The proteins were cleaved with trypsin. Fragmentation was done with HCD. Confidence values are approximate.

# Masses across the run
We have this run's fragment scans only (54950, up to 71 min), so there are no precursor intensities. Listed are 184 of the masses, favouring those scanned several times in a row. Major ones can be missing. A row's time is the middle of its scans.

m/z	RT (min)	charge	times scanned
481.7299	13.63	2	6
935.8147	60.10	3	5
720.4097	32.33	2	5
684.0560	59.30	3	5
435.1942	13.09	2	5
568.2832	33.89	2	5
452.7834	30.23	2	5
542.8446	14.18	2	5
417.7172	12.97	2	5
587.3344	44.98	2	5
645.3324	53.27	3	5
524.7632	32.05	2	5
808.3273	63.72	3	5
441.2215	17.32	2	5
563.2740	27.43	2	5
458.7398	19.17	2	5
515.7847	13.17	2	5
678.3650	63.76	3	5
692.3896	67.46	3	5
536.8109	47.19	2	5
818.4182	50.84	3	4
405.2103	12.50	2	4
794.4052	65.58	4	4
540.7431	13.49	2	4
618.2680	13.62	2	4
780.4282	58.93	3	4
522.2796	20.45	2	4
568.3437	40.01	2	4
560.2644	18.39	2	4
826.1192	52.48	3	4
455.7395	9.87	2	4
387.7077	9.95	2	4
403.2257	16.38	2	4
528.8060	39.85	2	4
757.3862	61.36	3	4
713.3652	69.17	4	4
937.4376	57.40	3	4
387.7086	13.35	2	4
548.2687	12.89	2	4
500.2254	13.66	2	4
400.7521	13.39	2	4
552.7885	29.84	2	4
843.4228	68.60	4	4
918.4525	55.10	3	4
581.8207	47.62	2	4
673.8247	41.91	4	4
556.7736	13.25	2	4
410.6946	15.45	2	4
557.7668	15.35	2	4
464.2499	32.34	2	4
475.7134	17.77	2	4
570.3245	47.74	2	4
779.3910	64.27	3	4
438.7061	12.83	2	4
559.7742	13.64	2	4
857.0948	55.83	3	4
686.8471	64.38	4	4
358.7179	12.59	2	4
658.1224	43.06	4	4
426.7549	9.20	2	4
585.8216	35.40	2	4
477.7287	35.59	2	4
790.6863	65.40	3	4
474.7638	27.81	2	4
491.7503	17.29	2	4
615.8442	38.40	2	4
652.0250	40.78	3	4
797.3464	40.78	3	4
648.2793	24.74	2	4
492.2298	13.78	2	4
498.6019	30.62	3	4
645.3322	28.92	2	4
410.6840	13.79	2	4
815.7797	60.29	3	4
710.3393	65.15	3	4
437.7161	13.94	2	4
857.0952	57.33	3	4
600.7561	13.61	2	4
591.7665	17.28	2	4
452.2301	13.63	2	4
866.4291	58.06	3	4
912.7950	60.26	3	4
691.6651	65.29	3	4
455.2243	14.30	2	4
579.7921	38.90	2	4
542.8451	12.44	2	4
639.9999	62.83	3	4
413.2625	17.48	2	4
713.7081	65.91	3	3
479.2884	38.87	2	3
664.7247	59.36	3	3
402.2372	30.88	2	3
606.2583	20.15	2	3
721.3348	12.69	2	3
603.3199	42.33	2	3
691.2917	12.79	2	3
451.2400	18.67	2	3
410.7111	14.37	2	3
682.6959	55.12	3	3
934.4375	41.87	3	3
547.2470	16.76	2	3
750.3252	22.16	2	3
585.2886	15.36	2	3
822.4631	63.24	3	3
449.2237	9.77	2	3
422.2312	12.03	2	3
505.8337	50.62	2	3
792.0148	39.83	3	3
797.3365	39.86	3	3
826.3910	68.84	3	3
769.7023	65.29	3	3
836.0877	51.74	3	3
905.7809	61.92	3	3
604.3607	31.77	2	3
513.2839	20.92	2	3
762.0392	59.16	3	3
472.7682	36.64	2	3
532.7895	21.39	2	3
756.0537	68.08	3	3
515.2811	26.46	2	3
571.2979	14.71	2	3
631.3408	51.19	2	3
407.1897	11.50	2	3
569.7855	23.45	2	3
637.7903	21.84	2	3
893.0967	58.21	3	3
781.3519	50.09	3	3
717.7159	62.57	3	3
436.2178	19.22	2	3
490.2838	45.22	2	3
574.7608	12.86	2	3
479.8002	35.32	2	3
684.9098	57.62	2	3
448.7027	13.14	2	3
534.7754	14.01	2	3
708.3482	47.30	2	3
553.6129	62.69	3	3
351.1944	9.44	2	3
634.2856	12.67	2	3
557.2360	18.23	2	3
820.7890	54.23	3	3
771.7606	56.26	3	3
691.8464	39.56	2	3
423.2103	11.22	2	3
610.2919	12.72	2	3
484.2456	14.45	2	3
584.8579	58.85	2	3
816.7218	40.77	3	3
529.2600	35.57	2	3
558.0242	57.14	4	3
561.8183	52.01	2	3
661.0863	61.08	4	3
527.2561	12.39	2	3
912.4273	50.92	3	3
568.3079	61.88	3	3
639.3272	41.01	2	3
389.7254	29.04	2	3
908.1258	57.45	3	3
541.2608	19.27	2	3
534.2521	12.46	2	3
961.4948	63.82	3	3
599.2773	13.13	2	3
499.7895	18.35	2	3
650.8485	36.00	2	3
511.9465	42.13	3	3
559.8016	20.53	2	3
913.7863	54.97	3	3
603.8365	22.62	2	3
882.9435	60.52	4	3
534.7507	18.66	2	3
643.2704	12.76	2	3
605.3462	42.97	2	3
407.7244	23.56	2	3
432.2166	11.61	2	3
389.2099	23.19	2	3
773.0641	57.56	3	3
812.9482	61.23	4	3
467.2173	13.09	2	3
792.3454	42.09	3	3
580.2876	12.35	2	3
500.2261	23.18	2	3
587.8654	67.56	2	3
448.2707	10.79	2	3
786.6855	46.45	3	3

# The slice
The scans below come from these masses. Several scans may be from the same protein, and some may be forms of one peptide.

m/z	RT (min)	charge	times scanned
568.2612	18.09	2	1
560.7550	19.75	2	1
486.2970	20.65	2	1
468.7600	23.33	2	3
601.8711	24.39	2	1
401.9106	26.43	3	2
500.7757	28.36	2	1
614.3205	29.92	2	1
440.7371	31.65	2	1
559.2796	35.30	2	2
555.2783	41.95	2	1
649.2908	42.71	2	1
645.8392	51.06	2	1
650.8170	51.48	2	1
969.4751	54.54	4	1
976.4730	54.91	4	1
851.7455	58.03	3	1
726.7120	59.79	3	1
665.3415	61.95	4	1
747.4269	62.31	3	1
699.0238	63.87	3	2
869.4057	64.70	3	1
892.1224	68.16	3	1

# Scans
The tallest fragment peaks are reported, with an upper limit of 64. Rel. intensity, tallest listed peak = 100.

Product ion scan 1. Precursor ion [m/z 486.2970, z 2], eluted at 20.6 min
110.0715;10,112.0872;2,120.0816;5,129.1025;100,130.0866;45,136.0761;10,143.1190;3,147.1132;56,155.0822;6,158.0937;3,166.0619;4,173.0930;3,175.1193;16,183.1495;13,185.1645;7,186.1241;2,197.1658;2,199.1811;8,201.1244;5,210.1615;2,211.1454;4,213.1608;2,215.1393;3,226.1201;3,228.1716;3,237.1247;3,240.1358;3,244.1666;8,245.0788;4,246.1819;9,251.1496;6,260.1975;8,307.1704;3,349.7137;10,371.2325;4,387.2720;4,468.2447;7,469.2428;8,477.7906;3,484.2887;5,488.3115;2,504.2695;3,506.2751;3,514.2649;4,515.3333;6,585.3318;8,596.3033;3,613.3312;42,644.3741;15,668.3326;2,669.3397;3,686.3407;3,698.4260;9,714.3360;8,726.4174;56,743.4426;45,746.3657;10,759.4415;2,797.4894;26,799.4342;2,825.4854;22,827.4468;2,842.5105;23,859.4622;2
Annotated peaks: {"y(1)-H2O": 129.10, "b(6)": 726.42, "y(1)": 147.11, "y(1)-NH3": 130.09, "b(5)": 613.33, "a(7)": 797.49, "b(7)": 825.49, "a(6)": 698.43, "y(2)": 246.18, "y(5)-H2O": 585.33, "a(2)": 185.16, "b(4)": 484.29, "int RDEL": 514.26, "y(2)-H2O": 228.17, "b(5)²⁺": 307.17, "b(5)-NH3": 596.30, "prec-NH3²⁺": 477.79, "y(4)": 488.31, "R-NH3 immonium": 112.09, "y(6)": 759.44, "b(2)": 213.16}
Interpretation: IVRDELVK (very strong)

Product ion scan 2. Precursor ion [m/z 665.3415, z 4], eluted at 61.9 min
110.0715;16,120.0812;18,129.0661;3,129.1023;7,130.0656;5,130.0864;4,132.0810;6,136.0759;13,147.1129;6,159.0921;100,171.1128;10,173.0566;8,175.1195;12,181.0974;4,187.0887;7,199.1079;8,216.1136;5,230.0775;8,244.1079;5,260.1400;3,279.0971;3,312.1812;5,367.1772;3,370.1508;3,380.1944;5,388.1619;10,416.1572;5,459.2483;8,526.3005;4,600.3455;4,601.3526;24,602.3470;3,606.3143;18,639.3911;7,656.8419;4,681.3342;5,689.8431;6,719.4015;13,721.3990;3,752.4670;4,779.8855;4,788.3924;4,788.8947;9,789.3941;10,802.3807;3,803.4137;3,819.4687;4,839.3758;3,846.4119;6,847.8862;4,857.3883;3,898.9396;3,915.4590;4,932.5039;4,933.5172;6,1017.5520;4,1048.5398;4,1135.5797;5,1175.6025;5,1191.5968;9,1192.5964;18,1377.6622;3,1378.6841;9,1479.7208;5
Annotated peaks: {"F immonium": 120.08, "H immonium": 110.07, "Y immonium": 136.08, "b(13)²⁺+i": 789.39, "b(20)-NH3²⁺": 1191.60, "b(13)²⁺": 788.89, "y(1)-H2O": 129.10, "y(5)": 639.39, "y(1)": 147.11, "b(14)²⁺": 846.41, "int IEH": 380.19, "b(10)": 1175.60, "y(4)": 526.30, "y(6)": 752.47, "b(8)": 915.46, "b(11)²⁺": 656.84, "b(13)-H2O²⁺": 779.89, "y(1)-NH3": 130.09, "a(2)": 181.10, "b(7)": 802.38}
Interpretation: (pyro)-QPLIHDDLLFHYTDSQLIEHLK (strong)
Likely also present: DGGWPTWGSDNVIFFHR (3+), giving b(2) 173.06, y(1) 175.12, b(3) 230.08, y(2) 312.18, b(4) 416.16, y(3) 459.25, y(4) 606.31, y(5) 719.40

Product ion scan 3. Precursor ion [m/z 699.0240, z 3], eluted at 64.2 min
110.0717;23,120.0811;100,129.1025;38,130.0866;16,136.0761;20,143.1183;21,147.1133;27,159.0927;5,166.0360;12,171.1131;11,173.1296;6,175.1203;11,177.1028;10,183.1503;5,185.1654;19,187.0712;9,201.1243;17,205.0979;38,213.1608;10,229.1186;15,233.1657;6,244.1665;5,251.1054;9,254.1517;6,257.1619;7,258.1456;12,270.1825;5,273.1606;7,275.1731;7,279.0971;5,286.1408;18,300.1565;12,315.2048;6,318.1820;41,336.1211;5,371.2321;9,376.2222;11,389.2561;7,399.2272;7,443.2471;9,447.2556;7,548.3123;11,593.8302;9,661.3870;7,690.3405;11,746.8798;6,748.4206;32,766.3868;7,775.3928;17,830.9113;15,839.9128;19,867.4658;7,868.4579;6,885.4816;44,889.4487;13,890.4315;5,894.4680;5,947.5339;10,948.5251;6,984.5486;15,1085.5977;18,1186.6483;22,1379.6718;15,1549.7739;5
Annotated peaks: {"F immonium": 120.08, "b(3)": 318.18, "b(2)": 205.10, "y(1)-H2O": 129.10, "y(1)": 147.11, "H immonium": 110.07, "int GI-CO": 143.12, "y(15)²⁺": 839.91, "int IV-CO": 185.17, "int VEG": 286.14, "y(14)²⁺": 775.39, "int TV": 201.12, "y(1)-NH3": 130.09, "y(15)-H2O²⁺": 830.91, "y(12)": 1379.67, "int VE": 229.12, "y(16)²⁺": 889.45, "int EGL": 300.16, "y(2)-NH3": 258.15, "y(12)²⁺": 690.34, "int GI": 171.11, "y(3)": 376.22, "a(2)": 177.10, "int IV": 213.16, "int EG": 187.07, "y(14)-H2O²⁺": 766.39, "y(2)-H2O": 257.16, "y(8)-CH4SO": 867.47, "y(2)": 275.17, "int GIVE": 399.23, "int TV-CO": 173.13, "y(13)²⁺": 746.88, "y(14)": 1549.77, "int GIV": 270.18}
Interpretation: FGIVEGLM(ox)TTVHAM(ox)TVTQK (very strong)

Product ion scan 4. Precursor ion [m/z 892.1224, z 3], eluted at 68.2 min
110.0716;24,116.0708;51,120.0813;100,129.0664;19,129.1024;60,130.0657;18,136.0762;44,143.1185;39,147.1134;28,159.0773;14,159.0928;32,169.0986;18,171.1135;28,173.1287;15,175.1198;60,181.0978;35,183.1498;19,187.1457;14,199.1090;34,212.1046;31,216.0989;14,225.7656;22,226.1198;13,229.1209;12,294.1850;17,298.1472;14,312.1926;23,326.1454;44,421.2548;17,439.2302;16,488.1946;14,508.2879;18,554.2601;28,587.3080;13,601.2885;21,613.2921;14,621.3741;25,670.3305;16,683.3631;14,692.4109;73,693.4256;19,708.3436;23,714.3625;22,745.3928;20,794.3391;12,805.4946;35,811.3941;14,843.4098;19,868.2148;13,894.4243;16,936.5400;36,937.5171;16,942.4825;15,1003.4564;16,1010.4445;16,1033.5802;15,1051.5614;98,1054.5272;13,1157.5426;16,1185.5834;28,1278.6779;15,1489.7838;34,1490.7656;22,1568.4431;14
Annotated peaks: {"F immonium": 120.08, "y(9)": 1051.56, "y(6)": 692.41, "y(1)": 175.12, "int PNN": 326.15, "y(8)": 936.54, "y(7)": 805.49, "y(13)": 1489.78, "W immonium": 159.09, "int PN": 212.10, "b(10)": 1185.58, "int PNNID": 554.26, "y(5)": 621.37, "b(6)": 714.36, "b(5)": 601.29, "y(13)²⁺": 745.39, "b(7)": 843.41, "y(4)": 508.29, "y(3)": 421.25, "int PNNI": 439.23, "y(11)": 1278.68, "b(4)": 488.19, "b(2)-H2O": 226.12}
Interpretation: DKEDILEWGVPNNIDMIALSFVR (very strong)

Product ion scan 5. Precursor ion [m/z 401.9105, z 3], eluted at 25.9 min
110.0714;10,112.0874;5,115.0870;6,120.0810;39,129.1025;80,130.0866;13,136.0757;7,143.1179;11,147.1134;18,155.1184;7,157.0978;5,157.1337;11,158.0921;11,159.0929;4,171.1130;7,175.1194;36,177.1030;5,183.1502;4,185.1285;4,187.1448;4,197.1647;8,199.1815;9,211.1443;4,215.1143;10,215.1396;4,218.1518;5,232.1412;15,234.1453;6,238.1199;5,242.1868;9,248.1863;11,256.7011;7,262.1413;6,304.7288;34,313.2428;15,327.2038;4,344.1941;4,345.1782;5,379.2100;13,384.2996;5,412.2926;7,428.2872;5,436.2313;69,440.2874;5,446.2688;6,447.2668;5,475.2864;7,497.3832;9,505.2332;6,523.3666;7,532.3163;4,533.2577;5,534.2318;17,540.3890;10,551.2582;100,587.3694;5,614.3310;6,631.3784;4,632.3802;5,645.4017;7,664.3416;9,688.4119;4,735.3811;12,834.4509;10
Annotated peaks: {"y(5)": 551.26, "y(4)": 436.23, "F immonium": 120.08, "y(1)": 175.12, "y(5)-NH3": 534.23, "y(2)": 232.14, "y(3)": 379.21, "y(1)-NH3": 158.09, "int IG-CO": 143.12, "b(5)": 540.39, "y(2)-NH3": 215.11, "y(8)": 834.45, "y(6)": 664.34, "b(2)": 242.19, "b(5)-NH3": 523.37, "int IKIG": 412.29, "int IG": 171.11, "R-NH3 immonium": 112.09}
Interpretation: KIKIGIN(deam)GFGR (very strong)
Source protein: glyceraldehyde-3-phosphate dehydrogenase (phosphorylating) (GAPC1, A0A1B1V4Q3)

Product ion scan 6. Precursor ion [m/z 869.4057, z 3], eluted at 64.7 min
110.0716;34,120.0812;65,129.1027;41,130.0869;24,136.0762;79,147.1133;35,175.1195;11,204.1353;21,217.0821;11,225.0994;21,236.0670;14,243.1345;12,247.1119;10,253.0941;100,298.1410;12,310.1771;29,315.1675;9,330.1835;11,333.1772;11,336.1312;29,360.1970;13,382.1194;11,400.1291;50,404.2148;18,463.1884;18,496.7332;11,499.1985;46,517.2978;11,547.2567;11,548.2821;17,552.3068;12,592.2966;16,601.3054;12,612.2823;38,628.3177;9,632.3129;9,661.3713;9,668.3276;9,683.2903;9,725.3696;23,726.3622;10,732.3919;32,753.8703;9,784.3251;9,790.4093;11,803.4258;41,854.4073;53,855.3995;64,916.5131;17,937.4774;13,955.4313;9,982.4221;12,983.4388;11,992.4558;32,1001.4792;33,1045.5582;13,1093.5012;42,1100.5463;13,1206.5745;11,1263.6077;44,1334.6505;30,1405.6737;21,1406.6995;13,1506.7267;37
Annotated peaks: {"Y immonium": 136.08, "y(1)-H2O": 129.10, "y(8)": 803.43, "y(1)": 147.11, "y(7)": 732.39, "y(1)-NH3": 130.09, "y(2)": 204.14, "y(4)": 404.21, "b(4)": 463.19, "y(9)": 916.51, "int VM(ox)L": 360.20, "y(10)": 1045.56, "b(9)": 982.42, "b(3)-H2O": 298.14, "y(3)": 333.18, "y(5)": 517.30, "b(2)": 217.08, "y(3)-H2O": 315.17}
Interpretation: DTVM(ox)LGADYYETDAEIASQLAEGK (strong)
Likely also present: DHM(ox)VLLEFVTAAGITHGMDELYK (3+), giving b(2) 253.09, y(2) 310.18, b(3) 400.13, b(4) 499.20, y(4) 552.31, b(5) 612.28, b(6) 725.37, b(7) 854.41, y(7) 855.40, y(8) 992.46, b(8) 1001.48, y(9) 1093.50, b(9) 1100.55, y(11) 1263.61, y(12) 1334.65, y(13) 1405.67, y(14) 1506.73

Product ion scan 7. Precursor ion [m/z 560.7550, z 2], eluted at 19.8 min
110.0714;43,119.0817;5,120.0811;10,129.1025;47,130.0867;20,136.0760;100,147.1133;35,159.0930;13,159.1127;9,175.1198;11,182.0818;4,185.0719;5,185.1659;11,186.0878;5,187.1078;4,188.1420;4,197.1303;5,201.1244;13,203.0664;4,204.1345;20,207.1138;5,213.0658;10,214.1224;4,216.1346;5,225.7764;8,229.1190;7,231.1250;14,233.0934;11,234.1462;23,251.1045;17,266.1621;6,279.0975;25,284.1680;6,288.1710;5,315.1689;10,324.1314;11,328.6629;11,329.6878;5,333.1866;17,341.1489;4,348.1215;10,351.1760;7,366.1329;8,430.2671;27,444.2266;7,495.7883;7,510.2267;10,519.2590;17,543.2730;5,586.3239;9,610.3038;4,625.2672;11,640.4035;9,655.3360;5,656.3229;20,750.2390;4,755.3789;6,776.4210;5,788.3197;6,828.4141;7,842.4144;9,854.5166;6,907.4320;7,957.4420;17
Annotated peaks: {"Y immonium": 136.08, "y(1)-H2O": 129.10, "H immonium": 110.07, "y(1)": 147.11, "b(2)": 279.10, "y(5)": 656.32, "y(1)-NH3": 130.09, "y(8)": 957.44, "y(2)": 333.19, "a(2)": 251.10, "y(4)": 519.26, "W immonium": 159.09, "int HGQ(deam)": 324.13, "y(5)²⁺": 328.66, "b(3)-H2O": 348.12, "y(7)": 842.41, "int SV-CO": 159.11, "b(3)": 366.13, "y(3)-H2O": 444.23, "b(7)": 788.32, "y(6)": 755.38, "int SV": 187.11, "int DS": 203.07}
Interpretation: YDSVHGQ(deam)WK (strong)

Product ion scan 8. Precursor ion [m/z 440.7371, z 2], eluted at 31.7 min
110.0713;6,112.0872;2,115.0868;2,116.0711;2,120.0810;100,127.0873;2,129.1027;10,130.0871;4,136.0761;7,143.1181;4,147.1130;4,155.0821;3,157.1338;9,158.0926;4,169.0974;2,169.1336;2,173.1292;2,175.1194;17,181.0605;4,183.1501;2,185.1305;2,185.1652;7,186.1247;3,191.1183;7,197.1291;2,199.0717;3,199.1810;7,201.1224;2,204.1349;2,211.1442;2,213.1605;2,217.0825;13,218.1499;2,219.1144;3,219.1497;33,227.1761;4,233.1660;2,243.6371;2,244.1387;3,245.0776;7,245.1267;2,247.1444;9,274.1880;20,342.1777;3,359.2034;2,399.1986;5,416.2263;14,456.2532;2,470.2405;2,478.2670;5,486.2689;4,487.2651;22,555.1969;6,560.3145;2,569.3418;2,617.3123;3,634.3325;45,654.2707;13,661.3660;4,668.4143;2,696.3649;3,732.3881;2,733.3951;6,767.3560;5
Annotated peaks: {"F immonium": 120.08, "y(6)": 634.33, "a(2)": 219.15, "y(5)": 487.27, "y(1)": 175.12, "y(4)": 416.23, "b(2)": 247.14, "int FA-CO": 191.12, "y(7)": 733.40, "y(4)-NH3": 399.20, "y(1)-NH3": 158.09, "y(3)-NH3": 342.18, "y(6)-NH3": 617.31, "int FA": 219.11, "y(5)²⁺": 244.14, "int GP": 155.08, "y(2)-NH3": 245.13, "R-NH3 immonium": 112.09, "y(3)": 359.20, "y(5)-NH3": 470.24, "int GP-CO": 127.09}
Interpretation: FVFAGPSR (very strong)

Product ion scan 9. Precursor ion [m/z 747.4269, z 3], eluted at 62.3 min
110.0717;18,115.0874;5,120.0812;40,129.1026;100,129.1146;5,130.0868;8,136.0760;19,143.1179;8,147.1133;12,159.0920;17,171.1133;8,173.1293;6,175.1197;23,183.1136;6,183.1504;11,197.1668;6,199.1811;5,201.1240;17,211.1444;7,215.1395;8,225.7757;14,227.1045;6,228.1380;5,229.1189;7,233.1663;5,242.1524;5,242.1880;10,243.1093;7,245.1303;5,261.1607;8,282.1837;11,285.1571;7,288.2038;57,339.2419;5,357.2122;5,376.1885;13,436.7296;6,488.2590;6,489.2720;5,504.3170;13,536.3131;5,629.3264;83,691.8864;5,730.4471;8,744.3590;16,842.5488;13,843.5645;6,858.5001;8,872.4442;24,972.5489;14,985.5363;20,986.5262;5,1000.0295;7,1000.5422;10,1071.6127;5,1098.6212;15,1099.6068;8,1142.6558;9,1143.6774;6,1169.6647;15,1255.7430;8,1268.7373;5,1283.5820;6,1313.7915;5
Annotated peaks: {"y(5)": 629.33, "y(2)": 288.20, "F immonium": 120.08, "y(7)": 872.44, "y(1)": 175.12, "y(8)": 985.54, "int DL-CO": 201.12, "y(6)": 744.36, "y(9)": 1098.62, "y(10)": 1169.66, "b(8)": 972.55, "int LFD": 376.19, "b(2)": 242.19, "b(10)": 1142.66, "b(6)": 730.45, "int VA": 171.11, "int LF": 261.16, "int VA-CO": 143.12, "b(7)": 858.50, "b(11)": 1255.74, "y(17)²⁺": 1000.03, "int DL": 229.12, "int QN": 243.11, "int NVA": 285.16, "y(7)²⁺": 436.73, "int PE": 227.10, "R immonium": 129.11, "int LF-CO": 233.17, "int LQ": 242.15, "int LFDL": 489.27, "b(9)²⁺": 536.31, "y(12)²⁺": 691.89, "b(6)-NH3²⁺": 357.21, "y(11)": 1268.74, "b(9)": 1071.61}
Interpretation: KLFDLLQNVALIKDPEDLR (very strong)

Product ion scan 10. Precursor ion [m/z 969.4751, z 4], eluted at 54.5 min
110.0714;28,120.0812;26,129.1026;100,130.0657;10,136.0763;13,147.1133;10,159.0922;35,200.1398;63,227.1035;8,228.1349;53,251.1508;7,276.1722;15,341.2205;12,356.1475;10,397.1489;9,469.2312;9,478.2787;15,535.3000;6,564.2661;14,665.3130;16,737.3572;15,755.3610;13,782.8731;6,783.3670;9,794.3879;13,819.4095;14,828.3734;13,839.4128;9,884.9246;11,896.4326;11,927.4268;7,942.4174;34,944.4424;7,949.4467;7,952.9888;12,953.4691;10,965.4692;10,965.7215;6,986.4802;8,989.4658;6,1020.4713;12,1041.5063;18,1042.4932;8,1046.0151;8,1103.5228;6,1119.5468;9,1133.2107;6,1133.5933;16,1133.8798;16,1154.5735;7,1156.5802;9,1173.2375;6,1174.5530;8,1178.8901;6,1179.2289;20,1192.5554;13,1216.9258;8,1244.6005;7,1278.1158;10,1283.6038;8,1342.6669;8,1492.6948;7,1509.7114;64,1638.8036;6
Annotated peaks: {"y(1)-H2O": 129.10, "y(13)": 1509.71, "a(2)": 200.14, "b(2)": 228.13, "W immonium": 159.09, "y(8)": 942.42, "H immonium": 110.07, "F immonium": 120.08, "y(31)³⁺+i": 1179.23, "y(6)": 665.31, "int FK": 276.17, "b(4)": 478.28, "b(7)": 737.36, "y(5)": 564.27, "y(14)²⁺": 819.41, "b(8)": 794.39, "y(7)": 828.37, "b(12)": 1192.56, "y(13)²⁺": 755.36, "Y immonium": 136.08, "b(10)": 1020.47, "b(18)²⁺": 952.99, "b(3)": 341.22, "b(17)²⁺": 896.43, "int PEE": 356.15, "y(1)": 147.11, "y(21)²⁺": 1278.12, "y(2)-NH3²⁺": 130.07, "b(20)²⁺": 1119.55, "b(16)²⁺": 839.41, "int HGSD": 397.15, "int PEEL": 469.23, "b(12)-H2O": 1174.55, "y(11)": 1283.60, "int PE": 227.10, "b(19)²⁺": 1046.02, "y(10)": 1154.57, "int IH": 251.15, "y(13)-NH3": 1492.69, "b(18)-NH3²⁺": 944.44, "y(30)³⁺": 1133.21, "y(31)³⁺": 1178.89, "b(5)": 535.30, "b(15)²⁺": 782.87, "b(11)-H2O": 1103.52}
Interpretation: NIIHGSDGPETAKDEINLWFKPEELVNYTSNSEK (very strong)

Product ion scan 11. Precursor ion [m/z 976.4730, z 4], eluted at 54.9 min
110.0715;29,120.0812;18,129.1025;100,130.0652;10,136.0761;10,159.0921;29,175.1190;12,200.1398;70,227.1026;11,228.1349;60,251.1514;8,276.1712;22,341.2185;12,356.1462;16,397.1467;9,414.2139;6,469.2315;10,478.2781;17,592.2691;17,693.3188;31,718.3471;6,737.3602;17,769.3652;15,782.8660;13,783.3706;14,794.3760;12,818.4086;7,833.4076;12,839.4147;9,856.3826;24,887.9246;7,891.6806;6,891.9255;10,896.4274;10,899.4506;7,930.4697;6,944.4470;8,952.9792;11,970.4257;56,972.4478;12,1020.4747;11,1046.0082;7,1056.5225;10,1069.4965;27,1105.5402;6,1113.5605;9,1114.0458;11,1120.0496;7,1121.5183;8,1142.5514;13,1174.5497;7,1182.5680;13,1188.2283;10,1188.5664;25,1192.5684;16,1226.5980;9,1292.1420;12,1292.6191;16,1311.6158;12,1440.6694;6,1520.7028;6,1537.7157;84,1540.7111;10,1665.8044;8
Annotated peaks: {"y(1)-H2O": 129.10, "y(13)": 1537.72, "a(2)": 200.14, "b(2)": 228.13, "y(8)": 970.43, "H immonium": 110.07, "W immonium": 159.09, "y(9)": 1069.50, "y(31)³⁺+i": 1188.57, "y(7)": 856.38, "int FK": 276.17, "F immonium": 120.08, "b(7)": 737.36, "b(4)": 478.28, "b(12)": 1192.57, "int PEE": 356.15, "y(13)²⁺": 769.37, "b(15)²⁺+i": 783.37, "b(15)²⁺": 782.87, "y(10)": 1182.57, "y(30)³⁺": 1142.55, "b(3)": 341.22, "y(14)²⁺": 833.41, "y(11)": 1311.62, "b(8)": 794.38, "b(18)²⁺": 952.98, "b(10)": 1020.47, "int PE": 227.10, "int PEEL": 469.23, "y(17)²⁺": 1056.52, "y(31)³⁺": 1188.23, "b(17)²⁺": 896.43, "Y immonium": 136.08, "b(16)²⁺": 839.41, "y(18)²⁺": 1113.56, "int HGSD": 397.15, "int IH": 251.15, "y(14)": 1665.80, "b(11)": 1121.52, "b(18)-NH3²⁺": 944.45, "b(17)-NH3²⁺": 887.92, "b(12)-H2O": 1174.55, "b(19)²⁺": 1046.01, "int NLW": 414.21, "b(14)²⁺": 718.35, "y(12)": 1440.67, "y(13)-NH3": 1520.70}
Interpretation: NIIHGSDGPETAKDEINLWFKPEELVNYT(fo)SNSEK (very weak); or NIIHGSDGPETAKDEINLWFKPEELVNYTS(fo)NSEK (very weak); or NIIHGSDGPETAKDEINLWFKPEELVNYTSNS(fo)EK (very weak)
These differ only in where the modification sits.

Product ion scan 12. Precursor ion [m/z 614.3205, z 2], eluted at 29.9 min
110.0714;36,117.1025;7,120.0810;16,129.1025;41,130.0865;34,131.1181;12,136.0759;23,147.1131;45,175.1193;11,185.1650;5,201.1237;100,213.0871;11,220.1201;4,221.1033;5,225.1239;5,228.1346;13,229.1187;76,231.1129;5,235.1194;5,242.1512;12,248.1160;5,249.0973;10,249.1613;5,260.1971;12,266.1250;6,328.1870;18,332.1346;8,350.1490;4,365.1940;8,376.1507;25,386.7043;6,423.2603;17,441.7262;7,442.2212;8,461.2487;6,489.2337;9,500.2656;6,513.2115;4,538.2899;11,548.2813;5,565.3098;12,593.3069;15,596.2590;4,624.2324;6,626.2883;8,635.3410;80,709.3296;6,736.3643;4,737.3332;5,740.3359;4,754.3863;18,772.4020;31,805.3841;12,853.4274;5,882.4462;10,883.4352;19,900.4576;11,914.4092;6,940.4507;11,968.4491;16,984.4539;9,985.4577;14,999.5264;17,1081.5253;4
Annotated peaks: {"a(2)": 201.12, "y(5)": 635.34, "b(2)": 229.12, "y(1)": 147.11, "y(1)-H2O": 129.10, "H immonium": 110.07, "y(1)-NH3": 130.09, "y(6)": 772.40, "int PDY": 376.15, "Y immonium": 136.08, "y(7)-NH3": 883.44, "y(6)-H2O": 754.39, "b(3)": 328.19, "y(8)": 999.53, "y(3)": 423.26, "b(8)": 968.45, "b(5)": 593.31, "int VQ": 228.13, "b(7)": 805.38, "a(5)": 565.31, "y(2)": 260.20, "y(7)": 900.46, "int PD": 213.09, "y(4)": 538.29, "a(8)": 940.45, "y(7)-H2O": 882.45, "int PDYL": 489.23, "y(7)-NH3²⁺": 442.22, "int VQH": 365.19, "y(7)-H2O²⁺": 441.73, "int QH": 266.13, "y(8)²⁺": 500.27, "y(6)²⁺": 386.70, "int HP": 235.12, "int HPDY": 513.21, "b(9)": 1081.53, "int HPD": 350.15}
Interpretation: DLVQHPDYLK (very strong)

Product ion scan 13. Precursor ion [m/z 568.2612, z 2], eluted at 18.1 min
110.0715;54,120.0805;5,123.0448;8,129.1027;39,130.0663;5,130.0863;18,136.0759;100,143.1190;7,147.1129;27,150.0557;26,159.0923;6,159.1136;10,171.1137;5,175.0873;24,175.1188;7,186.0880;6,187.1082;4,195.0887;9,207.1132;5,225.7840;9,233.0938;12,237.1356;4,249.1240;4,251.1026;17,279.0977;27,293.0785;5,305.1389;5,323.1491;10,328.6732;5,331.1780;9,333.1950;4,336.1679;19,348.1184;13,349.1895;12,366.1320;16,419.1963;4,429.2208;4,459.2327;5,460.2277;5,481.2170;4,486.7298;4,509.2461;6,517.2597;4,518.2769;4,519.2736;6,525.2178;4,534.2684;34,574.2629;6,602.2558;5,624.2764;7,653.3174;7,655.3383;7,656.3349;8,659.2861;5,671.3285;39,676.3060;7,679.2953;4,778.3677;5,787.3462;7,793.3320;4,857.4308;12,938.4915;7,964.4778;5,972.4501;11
Against scan 7, the neutral mass is about 15.01 Da heavier. Recurring here: that scan's b(2), b(3) and y(1). Shifted by that mass, divided by the ion's charge: scan 7's y(4) to 534.27, y(5) to 671.33, y(5)²⁺ to 336.17, y(7) to 857.43, y(8) to 972.45.
Annotated peaks: {"Y immonium": 136.08, "H immonium": 110.07, "y(1)-H2O": 129.10, "y(5)": 671.33, "y(4)": 534.27, "b(2)": 279.10, "y(1)": 147.11, "y(5)²⁺": 336.17, "y(1)-NH3": 130.09, "a(2)": 251.10, "b(3)": 366.13, "b(3)-H2O": 348.12, "y(7)": 857.43, "y(2)": 349.19, "y(8)": 972.45, "int SV-CO": 159.11, "int HGQ": 323.15, "y(2)-H2O": 331.18, "int HG": 195.09, "b(7)": 787.35, "W immonium": 159.09, "a(5)": 574.26, "int GQ": 186.09, "b(5)": 602.26, "y(3)-NH3": 460.23, "b(6)": 659.29, "y(8)²⁺": 486.73, "int SV": 187.11, "y(7)²⁺": 429.22, "int VH": 237.14}
Interpretation: YDSVHGQW(ox)K (strong)

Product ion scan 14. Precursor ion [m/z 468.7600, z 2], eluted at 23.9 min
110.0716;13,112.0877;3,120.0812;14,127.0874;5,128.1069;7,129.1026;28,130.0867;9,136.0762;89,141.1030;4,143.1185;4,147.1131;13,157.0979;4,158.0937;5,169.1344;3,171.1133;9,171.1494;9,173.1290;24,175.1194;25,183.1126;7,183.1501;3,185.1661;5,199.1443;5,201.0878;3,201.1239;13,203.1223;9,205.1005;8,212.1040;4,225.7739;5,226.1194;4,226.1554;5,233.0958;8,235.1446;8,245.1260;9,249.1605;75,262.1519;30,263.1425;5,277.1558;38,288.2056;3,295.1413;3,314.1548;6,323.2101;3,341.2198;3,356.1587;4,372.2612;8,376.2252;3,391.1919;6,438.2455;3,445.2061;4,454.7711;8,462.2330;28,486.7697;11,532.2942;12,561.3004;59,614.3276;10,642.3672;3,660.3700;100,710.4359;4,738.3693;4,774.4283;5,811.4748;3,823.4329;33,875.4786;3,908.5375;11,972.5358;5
Annotated peaks: {"y(6)": 660.37, "Y immonium": 136.08, "a(2)": 249.16, "y(5)": 561.30, "b(2)": 277.16, "y(7)": 823.43, "y(2)": 262.15, "y(4)": 462.23, "y(1)": 175.12, "int VA": 171.11, "int VV-CO": 171.15, "y(2)-NH3": 245.13, "int YV-CO": 235.14, "y(3)": 391.19, "y(1)-NH3": 158.09, "int VV": 199.14, "int YV": 263.14, "y(4)-NH3": 445.21, "int VA-CO": 143.12, "R-NH3 immonium": 112.09, "int AE": 201.09, "b(3)": 376.23}
Interpretation: IYVVAESR (very strong)

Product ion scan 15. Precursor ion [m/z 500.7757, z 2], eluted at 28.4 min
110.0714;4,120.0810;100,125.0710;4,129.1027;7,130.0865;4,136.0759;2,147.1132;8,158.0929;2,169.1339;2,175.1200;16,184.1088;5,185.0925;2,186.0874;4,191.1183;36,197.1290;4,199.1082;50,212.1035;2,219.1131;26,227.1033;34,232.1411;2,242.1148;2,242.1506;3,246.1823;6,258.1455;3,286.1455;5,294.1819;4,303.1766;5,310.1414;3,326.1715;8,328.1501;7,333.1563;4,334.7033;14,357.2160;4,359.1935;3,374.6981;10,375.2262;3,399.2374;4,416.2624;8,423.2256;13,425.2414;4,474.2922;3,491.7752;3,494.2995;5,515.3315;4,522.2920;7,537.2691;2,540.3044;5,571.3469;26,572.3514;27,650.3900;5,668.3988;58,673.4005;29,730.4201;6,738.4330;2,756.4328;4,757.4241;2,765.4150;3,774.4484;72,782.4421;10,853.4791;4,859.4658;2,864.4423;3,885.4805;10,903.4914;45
Annotated peaks: {"F immonium": 120.08, "y(6)": 668.40, "a(2)": 191.12, "y(5)": 571.35, "b(2)": 219.11, "y(6)²⁺": 334.70, "int PPVE": 423.23, "y(7)": 782.44, "y(1)": 147.11, "int PVE": 326.17, "int PPVEV": 522.29, "y(1)-H2O": 129.10, "y(2)": 246.18, "int NP-CO": 184.11, "y(6)-H2O": 650.39, "int PVEV": 425.24, "y(1)-NH3": 130.09, "b(3)": 333.16, "int PV": 197.13, "int AN": 186.09, "y(8)": 853.48, "int PPV": 294.18, "y(3)-H2O": 357.22, "prec-H2O²⁺": 491.78, "y(3)": 375.23, "y(7)-NH3": 765.42, "y(4)": 474.29, "int PV-CO": 169.13, "int AN-CO": 158.09, "int NP": 212.10}
Interpretation: FANPPVEVK (very strong)

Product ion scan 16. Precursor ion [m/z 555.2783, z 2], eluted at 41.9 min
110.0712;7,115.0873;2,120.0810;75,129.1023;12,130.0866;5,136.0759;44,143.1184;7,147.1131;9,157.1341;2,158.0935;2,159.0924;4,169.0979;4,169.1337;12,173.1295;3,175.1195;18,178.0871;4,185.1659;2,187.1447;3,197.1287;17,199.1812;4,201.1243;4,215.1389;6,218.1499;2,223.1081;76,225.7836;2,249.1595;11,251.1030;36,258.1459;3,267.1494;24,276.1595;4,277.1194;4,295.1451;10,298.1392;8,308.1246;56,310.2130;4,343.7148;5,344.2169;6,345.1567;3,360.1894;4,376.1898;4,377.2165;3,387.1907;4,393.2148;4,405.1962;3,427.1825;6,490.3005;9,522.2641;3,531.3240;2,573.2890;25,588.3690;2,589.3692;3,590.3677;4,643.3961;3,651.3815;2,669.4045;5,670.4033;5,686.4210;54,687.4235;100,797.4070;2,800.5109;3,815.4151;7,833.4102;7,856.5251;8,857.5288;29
Annotated peaks: {"F immonium": 120.08, "y(5)": 573.29, "a(2)": 267.15, "y(1)-H2O": 129.10, "b(2)": 295.15, "y(1)": 147.11, "int PAE": 298.14, "y(7)": 815.42, "int PAEE": 427.18, "y(1)-NH3": 130.09, "y(3)-H2O": 387.19, "y(2)": 276.16, "y(2)-H2O": 258.15, "y(3)": 405.20, "y(7)-H2O": 797.41}
Interpretation: FFELPAEEK (very strong)
Likely also present: SYGLPVITTR (2+), giving y(1) 175.12, b(2) 251.10, b(3) 308.12, y(3) 377.22, y(4) 490.30, y(5) 589.37, y(6) 686.42, y(8) 856.53

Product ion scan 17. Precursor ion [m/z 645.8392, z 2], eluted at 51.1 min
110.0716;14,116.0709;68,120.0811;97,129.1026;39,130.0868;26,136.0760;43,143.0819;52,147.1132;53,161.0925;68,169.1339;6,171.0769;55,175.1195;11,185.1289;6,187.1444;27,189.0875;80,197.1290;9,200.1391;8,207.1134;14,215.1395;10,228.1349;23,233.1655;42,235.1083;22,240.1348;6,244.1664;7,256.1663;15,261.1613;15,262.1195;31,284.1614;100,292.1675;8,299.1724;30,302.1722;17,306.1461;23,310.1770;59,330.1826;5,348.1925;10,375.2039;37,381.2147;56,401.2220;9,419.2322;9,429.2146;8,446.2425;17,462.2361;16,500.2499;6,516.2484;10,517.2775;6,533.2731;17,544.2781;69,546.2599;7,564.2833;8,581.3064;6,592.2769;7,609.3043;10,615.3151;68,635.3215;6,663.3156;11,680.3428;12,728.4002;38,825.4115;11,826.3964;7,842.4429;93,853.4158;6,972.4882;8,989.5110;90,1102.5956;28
Annotated peaks: {"b(3)-H2O": 284.16, "F immonium": 120.08, "y(7)": 842.44, "y(8)": 989.51, "b(2)": 189.09, "y(4)": 544.28, "a(2)": 161.09, "y(5)": 615.32, "y(2)": 310.18, "y(3)": 381.21, "b(2)-H2O": 171.08, "y(1)": 147.11, "Y immonium": 136.08, "int LF-CO": 233.17, "y(1)-H2O": 129.10, "y(6)": 728.40, "int LFN": 375.20, "int FN": 262.12, "int NLA": 299.17, "y(9)": 1102.60, "int TL-CO": 187.14, "y(1)-NH3": 130.09, "int NL": 228.13, "int AYA": 306.15, "int AY": 235.11, "b(3)": 302.17, "int FNLA": 446.24, "int NLAY": 462.24, "int LF": 261.16, "int AY-CO": 207.11, "y(7)-NH3": 825.41, "int TL": 215.14, "int LAY": 348.19, "int LAYA": 419.23, "int TL-H2O": 197.13, "int NL-CO": 200.14, "y(8)-NH3": 972.49, "y(2)-H2O": 292.17, "b(5)-NH3": 546.26, "int LA": 185.13}
Interpretation: STLFNLAYAYK (very strong)

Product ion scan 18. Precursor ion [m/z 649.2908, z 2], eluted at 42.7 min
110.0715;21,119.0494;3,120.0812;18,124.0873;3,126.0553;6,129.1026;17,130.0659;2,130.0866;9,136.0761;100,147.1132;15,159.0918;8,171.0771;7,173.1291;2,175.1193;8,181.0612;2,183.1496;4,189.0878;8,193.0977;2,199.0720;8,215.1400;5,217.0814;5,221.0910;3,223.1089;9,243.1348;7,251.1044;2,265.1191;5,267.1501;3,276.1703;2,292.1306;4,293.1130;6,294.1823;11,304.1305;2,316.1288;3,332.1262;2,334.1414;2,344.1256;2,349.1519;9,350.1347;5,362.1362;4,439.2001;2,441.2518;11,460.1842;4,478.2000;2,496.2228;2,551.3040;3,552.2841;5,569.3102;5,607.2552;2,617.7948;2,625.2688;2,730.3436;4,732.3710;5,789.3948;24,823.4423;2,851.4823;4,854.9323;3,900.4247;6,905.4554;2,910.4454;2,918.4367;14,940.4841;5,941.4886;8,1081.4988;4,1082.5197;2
Annotated peaks: {"Y immonium": 136.08, "y(6)": 789.39, "F immonium": 120.08, "y(1)-H2O": 129.10, "y(1)": 147.11, "y(7)": 918.44, "y(3)": 441.25, "y(2)": 294.18, "int GYQ": 349.15, "y(1)-NH3": 130.09, "int SY-CO": 223.11, "a(2)": 189.09, "b(2)-H2O": 199.07, "y(7)-H2O": 900.42, "int YE": 293.11, "int YE-CO": 265.12, "int YEG": 350.13, "y(4)-NH3": 552.28, "b(2)": 217.08, "y(4)": 569.31, "y(5)": 732.37, "y(8)": 1081.50, "b(3)-H2O": 362.14, "int YQ": 292.13, "int GY": 221.09, "int GYQF": 496.22, "int SY": 251.10, "int GY-CO": 193.10, "y(2)-H2O": 276.17, "int YQF": 439.20, "int YEG-H2O": 332.13}
Interpretation: ESYEGYQFFK (very strong)

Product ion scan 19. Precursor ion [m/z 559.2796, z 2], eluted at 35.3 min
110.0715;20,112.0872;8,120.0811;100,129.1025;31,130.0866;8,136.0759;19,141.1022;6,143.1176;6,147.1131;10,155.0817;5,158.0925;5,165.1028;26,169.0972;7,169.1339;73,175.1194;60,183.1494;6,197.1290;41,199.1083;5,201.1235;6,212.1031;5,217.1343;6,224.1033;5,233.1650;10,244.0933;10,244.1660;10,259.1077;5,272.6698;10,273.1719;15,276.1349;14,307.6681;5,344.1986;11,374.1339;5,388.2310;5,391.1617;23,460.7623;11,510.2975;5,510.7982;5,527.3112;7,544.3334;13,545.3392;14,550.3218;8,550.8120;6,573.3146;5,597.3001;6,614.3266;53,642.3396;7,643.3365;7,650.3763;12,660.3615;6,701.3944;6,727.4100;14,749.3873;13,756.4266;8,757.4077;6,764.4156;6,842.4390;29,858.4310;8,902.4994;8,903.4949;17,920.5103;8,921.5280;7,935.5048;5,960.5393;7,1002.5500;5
Annotated peaks: {"F immonium": 120.08, "y(1)": 175.12, "y(5)": 614.33, "y(7)": 842.44, "b(3)": 391.16, "y(6)": 727.41, "b(2)": 276.13, "R-NH3 immonium": 112.09, "y(5)-NH3": 597.30, "b(2)-NH3": 259.11, "y(5)²⁺": 307.67, "y(1)-NH3": 158.09, "b(3)-NH3": 374.13}
Interpretation: FQDIPNIDR (strong)

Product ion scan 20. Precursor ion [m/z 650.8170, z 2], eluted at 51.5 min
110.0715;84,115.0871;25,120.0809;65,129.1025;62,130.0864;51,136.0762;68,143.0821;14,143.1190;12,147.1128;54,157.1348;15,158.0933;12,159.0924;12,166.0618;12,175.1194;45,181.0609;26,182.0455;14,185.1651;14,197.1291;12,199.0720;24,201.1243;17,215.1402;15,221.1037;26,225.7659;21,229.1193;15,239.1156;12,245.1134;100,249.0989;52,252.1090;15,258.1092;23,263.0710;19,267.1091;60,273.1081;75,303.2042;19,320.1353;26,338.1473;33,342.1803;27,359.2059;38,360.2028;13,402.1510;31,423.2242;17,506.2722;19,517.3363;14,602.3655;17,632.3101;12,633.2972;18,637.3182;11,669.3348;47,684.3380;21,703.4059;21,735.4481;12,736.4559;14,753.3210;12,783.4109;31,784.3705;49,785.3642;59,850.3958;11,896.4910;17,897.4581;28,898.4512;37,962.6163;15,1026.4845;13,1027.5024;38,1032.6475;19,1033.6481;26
Annotated peaks: {"F immonium": 120.08, "y(1)-H2O": 129.10, "y(1)": 147.11, "y(1)-NH3": 130.09, "y(6)": 783.41, "a(2)": 115.09, "b(3)": 258.11, "y(5)": 684.34, "y(7)": 896.49, "y(3)": 423.22, "b(2)": 143.08}
Interpretation: AADM(ox)LVNFFEK (very strong)
Likely also present: EHALLAFTLGVK (2+), giving b(2) 267.11, y(3) 303.20, b(3) 338.15, y(5) 517.34, y(7) 735.45, y(10) 1032.65

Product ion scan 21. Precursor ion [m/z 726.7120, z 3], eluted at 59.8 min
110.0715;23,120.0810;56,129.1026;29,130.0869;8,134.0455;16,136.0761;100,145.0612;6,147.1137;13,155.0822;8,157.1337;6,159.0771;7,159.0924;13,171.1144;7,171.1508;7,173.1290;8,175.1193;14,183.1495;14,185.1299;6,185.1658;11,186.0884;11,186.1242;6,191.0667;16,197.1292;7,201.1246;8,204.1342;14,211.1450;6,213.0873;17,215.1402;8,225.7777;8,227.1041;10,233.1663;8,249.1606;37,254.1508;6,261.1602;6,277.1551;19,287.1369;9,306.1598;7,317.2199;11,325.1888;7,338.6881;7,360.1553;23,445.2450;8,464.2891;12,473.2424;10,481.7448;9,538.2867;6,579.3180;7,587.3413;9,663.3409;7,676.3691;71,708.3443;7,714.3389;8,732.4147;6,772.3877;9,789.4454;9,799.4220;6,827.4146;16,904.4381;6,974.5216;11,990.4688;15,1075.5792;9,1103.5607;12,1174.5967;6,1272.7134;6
Annotated peaks: {"Y immonium": 136.08, "y(6)": 676.37, "F immonium": 120.08, "a(2)": 249.16, "y(1)-H2O": 129.10, "int PDF": 360.16, "H immonium": 110.07, "b(2)": 277.16, "int PD": 213.09, "b(7)": 827.41, "b(8)": 990.47, "int IP-CO": 183.15, "y(2)": 204.13, "y(1)": 147.11, "y(4)": 464.29, "b(9)": 1103.56, "y(9)": 974.52, "y(3)": 317.22, "int GQ": 186.09, "int IPDF": 473.24, "int TGQ": 287.14, "y(7)": 789.45, "y(10)": 1075.58, "y(1)-NH3": 130.09, "int LT": 215.14, "int FL-CO": 233.17, "int LT-H2O": 197.13, "y(6)²⁺": 338.69, "int LG": 171.11, "y(5)": 579.32, "int TG": 159.08, "int IP": 211.15, "y(2)-H2O": 186.12, "int FL": 261.16, "y(10)²⁺": 538.29}
Interpretation: YLELGHNYLTGQIPDFLGK (very strong)

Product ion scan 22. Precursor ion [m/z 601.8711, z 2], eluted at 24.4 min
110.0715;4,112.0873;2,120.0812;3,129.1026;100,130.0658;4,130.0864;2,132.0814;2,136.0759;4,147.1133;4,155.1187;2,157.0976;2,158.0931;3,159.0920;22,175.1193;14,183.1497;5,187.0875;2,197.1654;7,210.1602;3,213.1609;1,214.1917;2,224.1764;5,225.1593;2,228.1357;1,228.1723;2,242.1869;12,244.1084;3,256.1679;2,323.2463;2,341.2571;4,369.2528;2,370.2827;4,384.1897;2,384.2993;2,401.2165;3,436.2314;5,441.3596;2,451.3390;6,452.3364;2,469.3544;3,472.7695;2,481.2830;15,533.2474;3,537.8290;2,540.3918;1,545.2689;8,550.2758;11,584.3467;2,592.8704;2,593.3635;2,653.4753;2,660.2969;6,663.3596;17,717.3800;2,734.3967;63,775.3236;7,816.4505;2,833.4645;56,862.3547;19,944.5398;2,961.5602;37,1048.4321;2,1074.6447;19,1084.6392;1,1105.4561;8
Relative to scan 5, this peptide measures about 0.98 Da lighter. Shared peaks include scan 5's b(2), b(5), y(1) and y(4). Moved by the same mass: that scan's y(5) to 550.28, y(6) to 663.36, y(8) to 833.46.
Annotated peaks: {"y(8)": 833.46, "y(9)": 961.56, "y(10)": 1074.64, "y(6)": 663.36, "y(9)²⁺": 481.28, "y(1)": 175.12, "b(2)": 242.19, "y(5)": 550.28, "b(2)-H2O": 224.18, "y(4)": 436.23, "b(3)": 370.28, "F immonium": 120.08, "y(5)-NH3": 533.25, "y(1)-NH3": 158.09, "y(9)-NH3²⁺": 472.77, "b(2)-NH3": 225.16, "a(2)": 214.19, "y(9)-NH3": 944.54, "prec-NH3²⁺": 593.36, "R-NH3 immonium": 112.09, "y(10)²⁺": 537.83, "b(6)": 653.48, "prec-H2O²⁺": 592.87, "b(5)": 540.39, "int IN": 228.14}
Interpretation: KIKIGINGFGR (very strong)
Source protein: glyceraldehyde-3-phosphate dehydrogenase (phosphorylating) (GAPC1, A0A1B1V4Q3)
Likely also present: VGWSDDGSPER (2+), giving b(2) 157.10, y(3) 401.22, y(5) 545.27, y(6) 660.30, y(7) 775.32, y(8) 862.35, y(9) 1048.43, y(10) 1105.46

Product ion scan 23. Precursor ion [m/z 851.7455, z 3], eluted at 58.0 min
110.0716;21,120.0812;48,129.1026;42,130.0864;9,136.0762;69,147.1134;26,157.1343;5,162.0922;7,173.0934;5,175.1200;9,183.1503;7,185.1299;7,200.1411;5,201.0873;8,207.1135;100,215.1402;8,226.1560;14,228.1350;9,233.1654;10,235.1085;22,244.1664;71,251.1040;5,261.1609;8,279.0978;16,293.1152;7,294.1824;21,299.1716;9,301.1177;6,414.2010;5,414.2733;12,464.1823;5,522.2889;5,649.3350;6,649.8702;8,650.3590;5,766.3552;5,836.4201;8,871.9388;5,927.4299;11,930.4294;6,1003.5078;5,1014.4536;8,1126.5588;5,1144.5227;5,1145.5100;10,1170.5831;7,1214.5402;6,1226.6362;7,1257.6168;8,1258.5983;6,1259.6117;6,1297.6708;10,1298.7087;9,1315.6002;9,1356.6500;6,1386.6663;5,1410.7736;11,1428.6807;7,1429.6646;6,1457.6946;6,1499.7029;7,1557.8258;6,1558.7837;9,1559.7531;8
Annotated peaks: {"a(2)": 207.11, "y(2)": 244.17, "Y immonium": 136.08, "F immonium": 120.08, "y(1)-H2O": 129.10, "y(1)": 147.11, "b(2)": 235.11, "int YD": 279.10, "y(2)-H2O": 226.16, "y(7)-H2O": 927.43, "int NL": 228.14, "y(1)-NH3": 130.09, "int ANL": 299.17, "int AE": 201.09, "y(14)²⁺": 836.42, "y(10)": 1257.62, "int LT": 215.14, "y(9)": 1170.58, "int LA": 185.13, "int DAN": 301.12, "y(12)": 1457.69, "int PKFEF": 649.34, "int YD-CO": 251.10, "int NL-CO": 200.14, "int DANL": 414.20, "int LA-CO": 157.13, "y(11)": 1386.67, "y(15)²⁺": 871.94, "int YDAN": 464.18, "int TA": 173.09}
Interpretation: SFYDANLALTAESPKFEFYDPK (strong)

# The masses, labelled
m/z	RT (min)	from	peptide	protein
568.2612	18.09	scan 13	YDSVHGQW(ox)K	-
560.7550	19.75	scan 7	YDSVHGQ(deam)WK	-
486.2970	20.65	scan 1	IVRDELVK	-
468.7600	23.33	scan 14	IYVVAESR	-
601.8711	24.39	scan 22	KIKIGINGFGR	GAPC1
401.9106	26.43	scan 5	KIKIGIN(deam)GFGR	GAPC1
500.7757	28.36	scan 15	FANPPVEVK	-
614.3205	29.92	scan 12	DLVQHPDYLK	-
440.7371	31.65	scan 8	FVFAGPSR	-
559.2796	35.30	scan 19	FQDIPNIDR	-
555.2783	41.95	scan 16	FFELPAEEK	-
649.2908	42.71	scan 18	ESYEGYQFFK	-
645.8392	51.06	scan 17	STLFNLAYAYK	-
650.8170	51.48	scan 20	AADM(ox)LVNFFEK	-
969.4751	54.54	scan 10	NIIHGSDGPETAKDEINLWFKPEELVNYTSNSEK	-
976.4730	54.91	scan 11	NIIHGSDGPETAKDEINLWFKPEELVNYT(fo)SNSEK (only a guess)	-
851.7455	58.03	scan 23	SFYDANLALTAESPKFEFYDPK	-
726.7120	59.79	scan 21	YLELGHNYLTGQIPDFLGK	-
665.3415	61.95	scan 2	(pyro)-QPLIHDDLLFHYTDSQLIEHLK	-
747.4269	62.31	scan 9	KLFDLLQNVALIKDPEDLR	-
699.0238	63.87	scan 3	FGIVEGLM(ox)TTVHAM(ox)TVTQK	-
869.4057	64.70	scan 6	DTVM(ox)LGADYYETDAEIASQLAEGK	-
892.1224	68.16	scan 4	DKEDILEWGVPNNIDMIALSFVR	-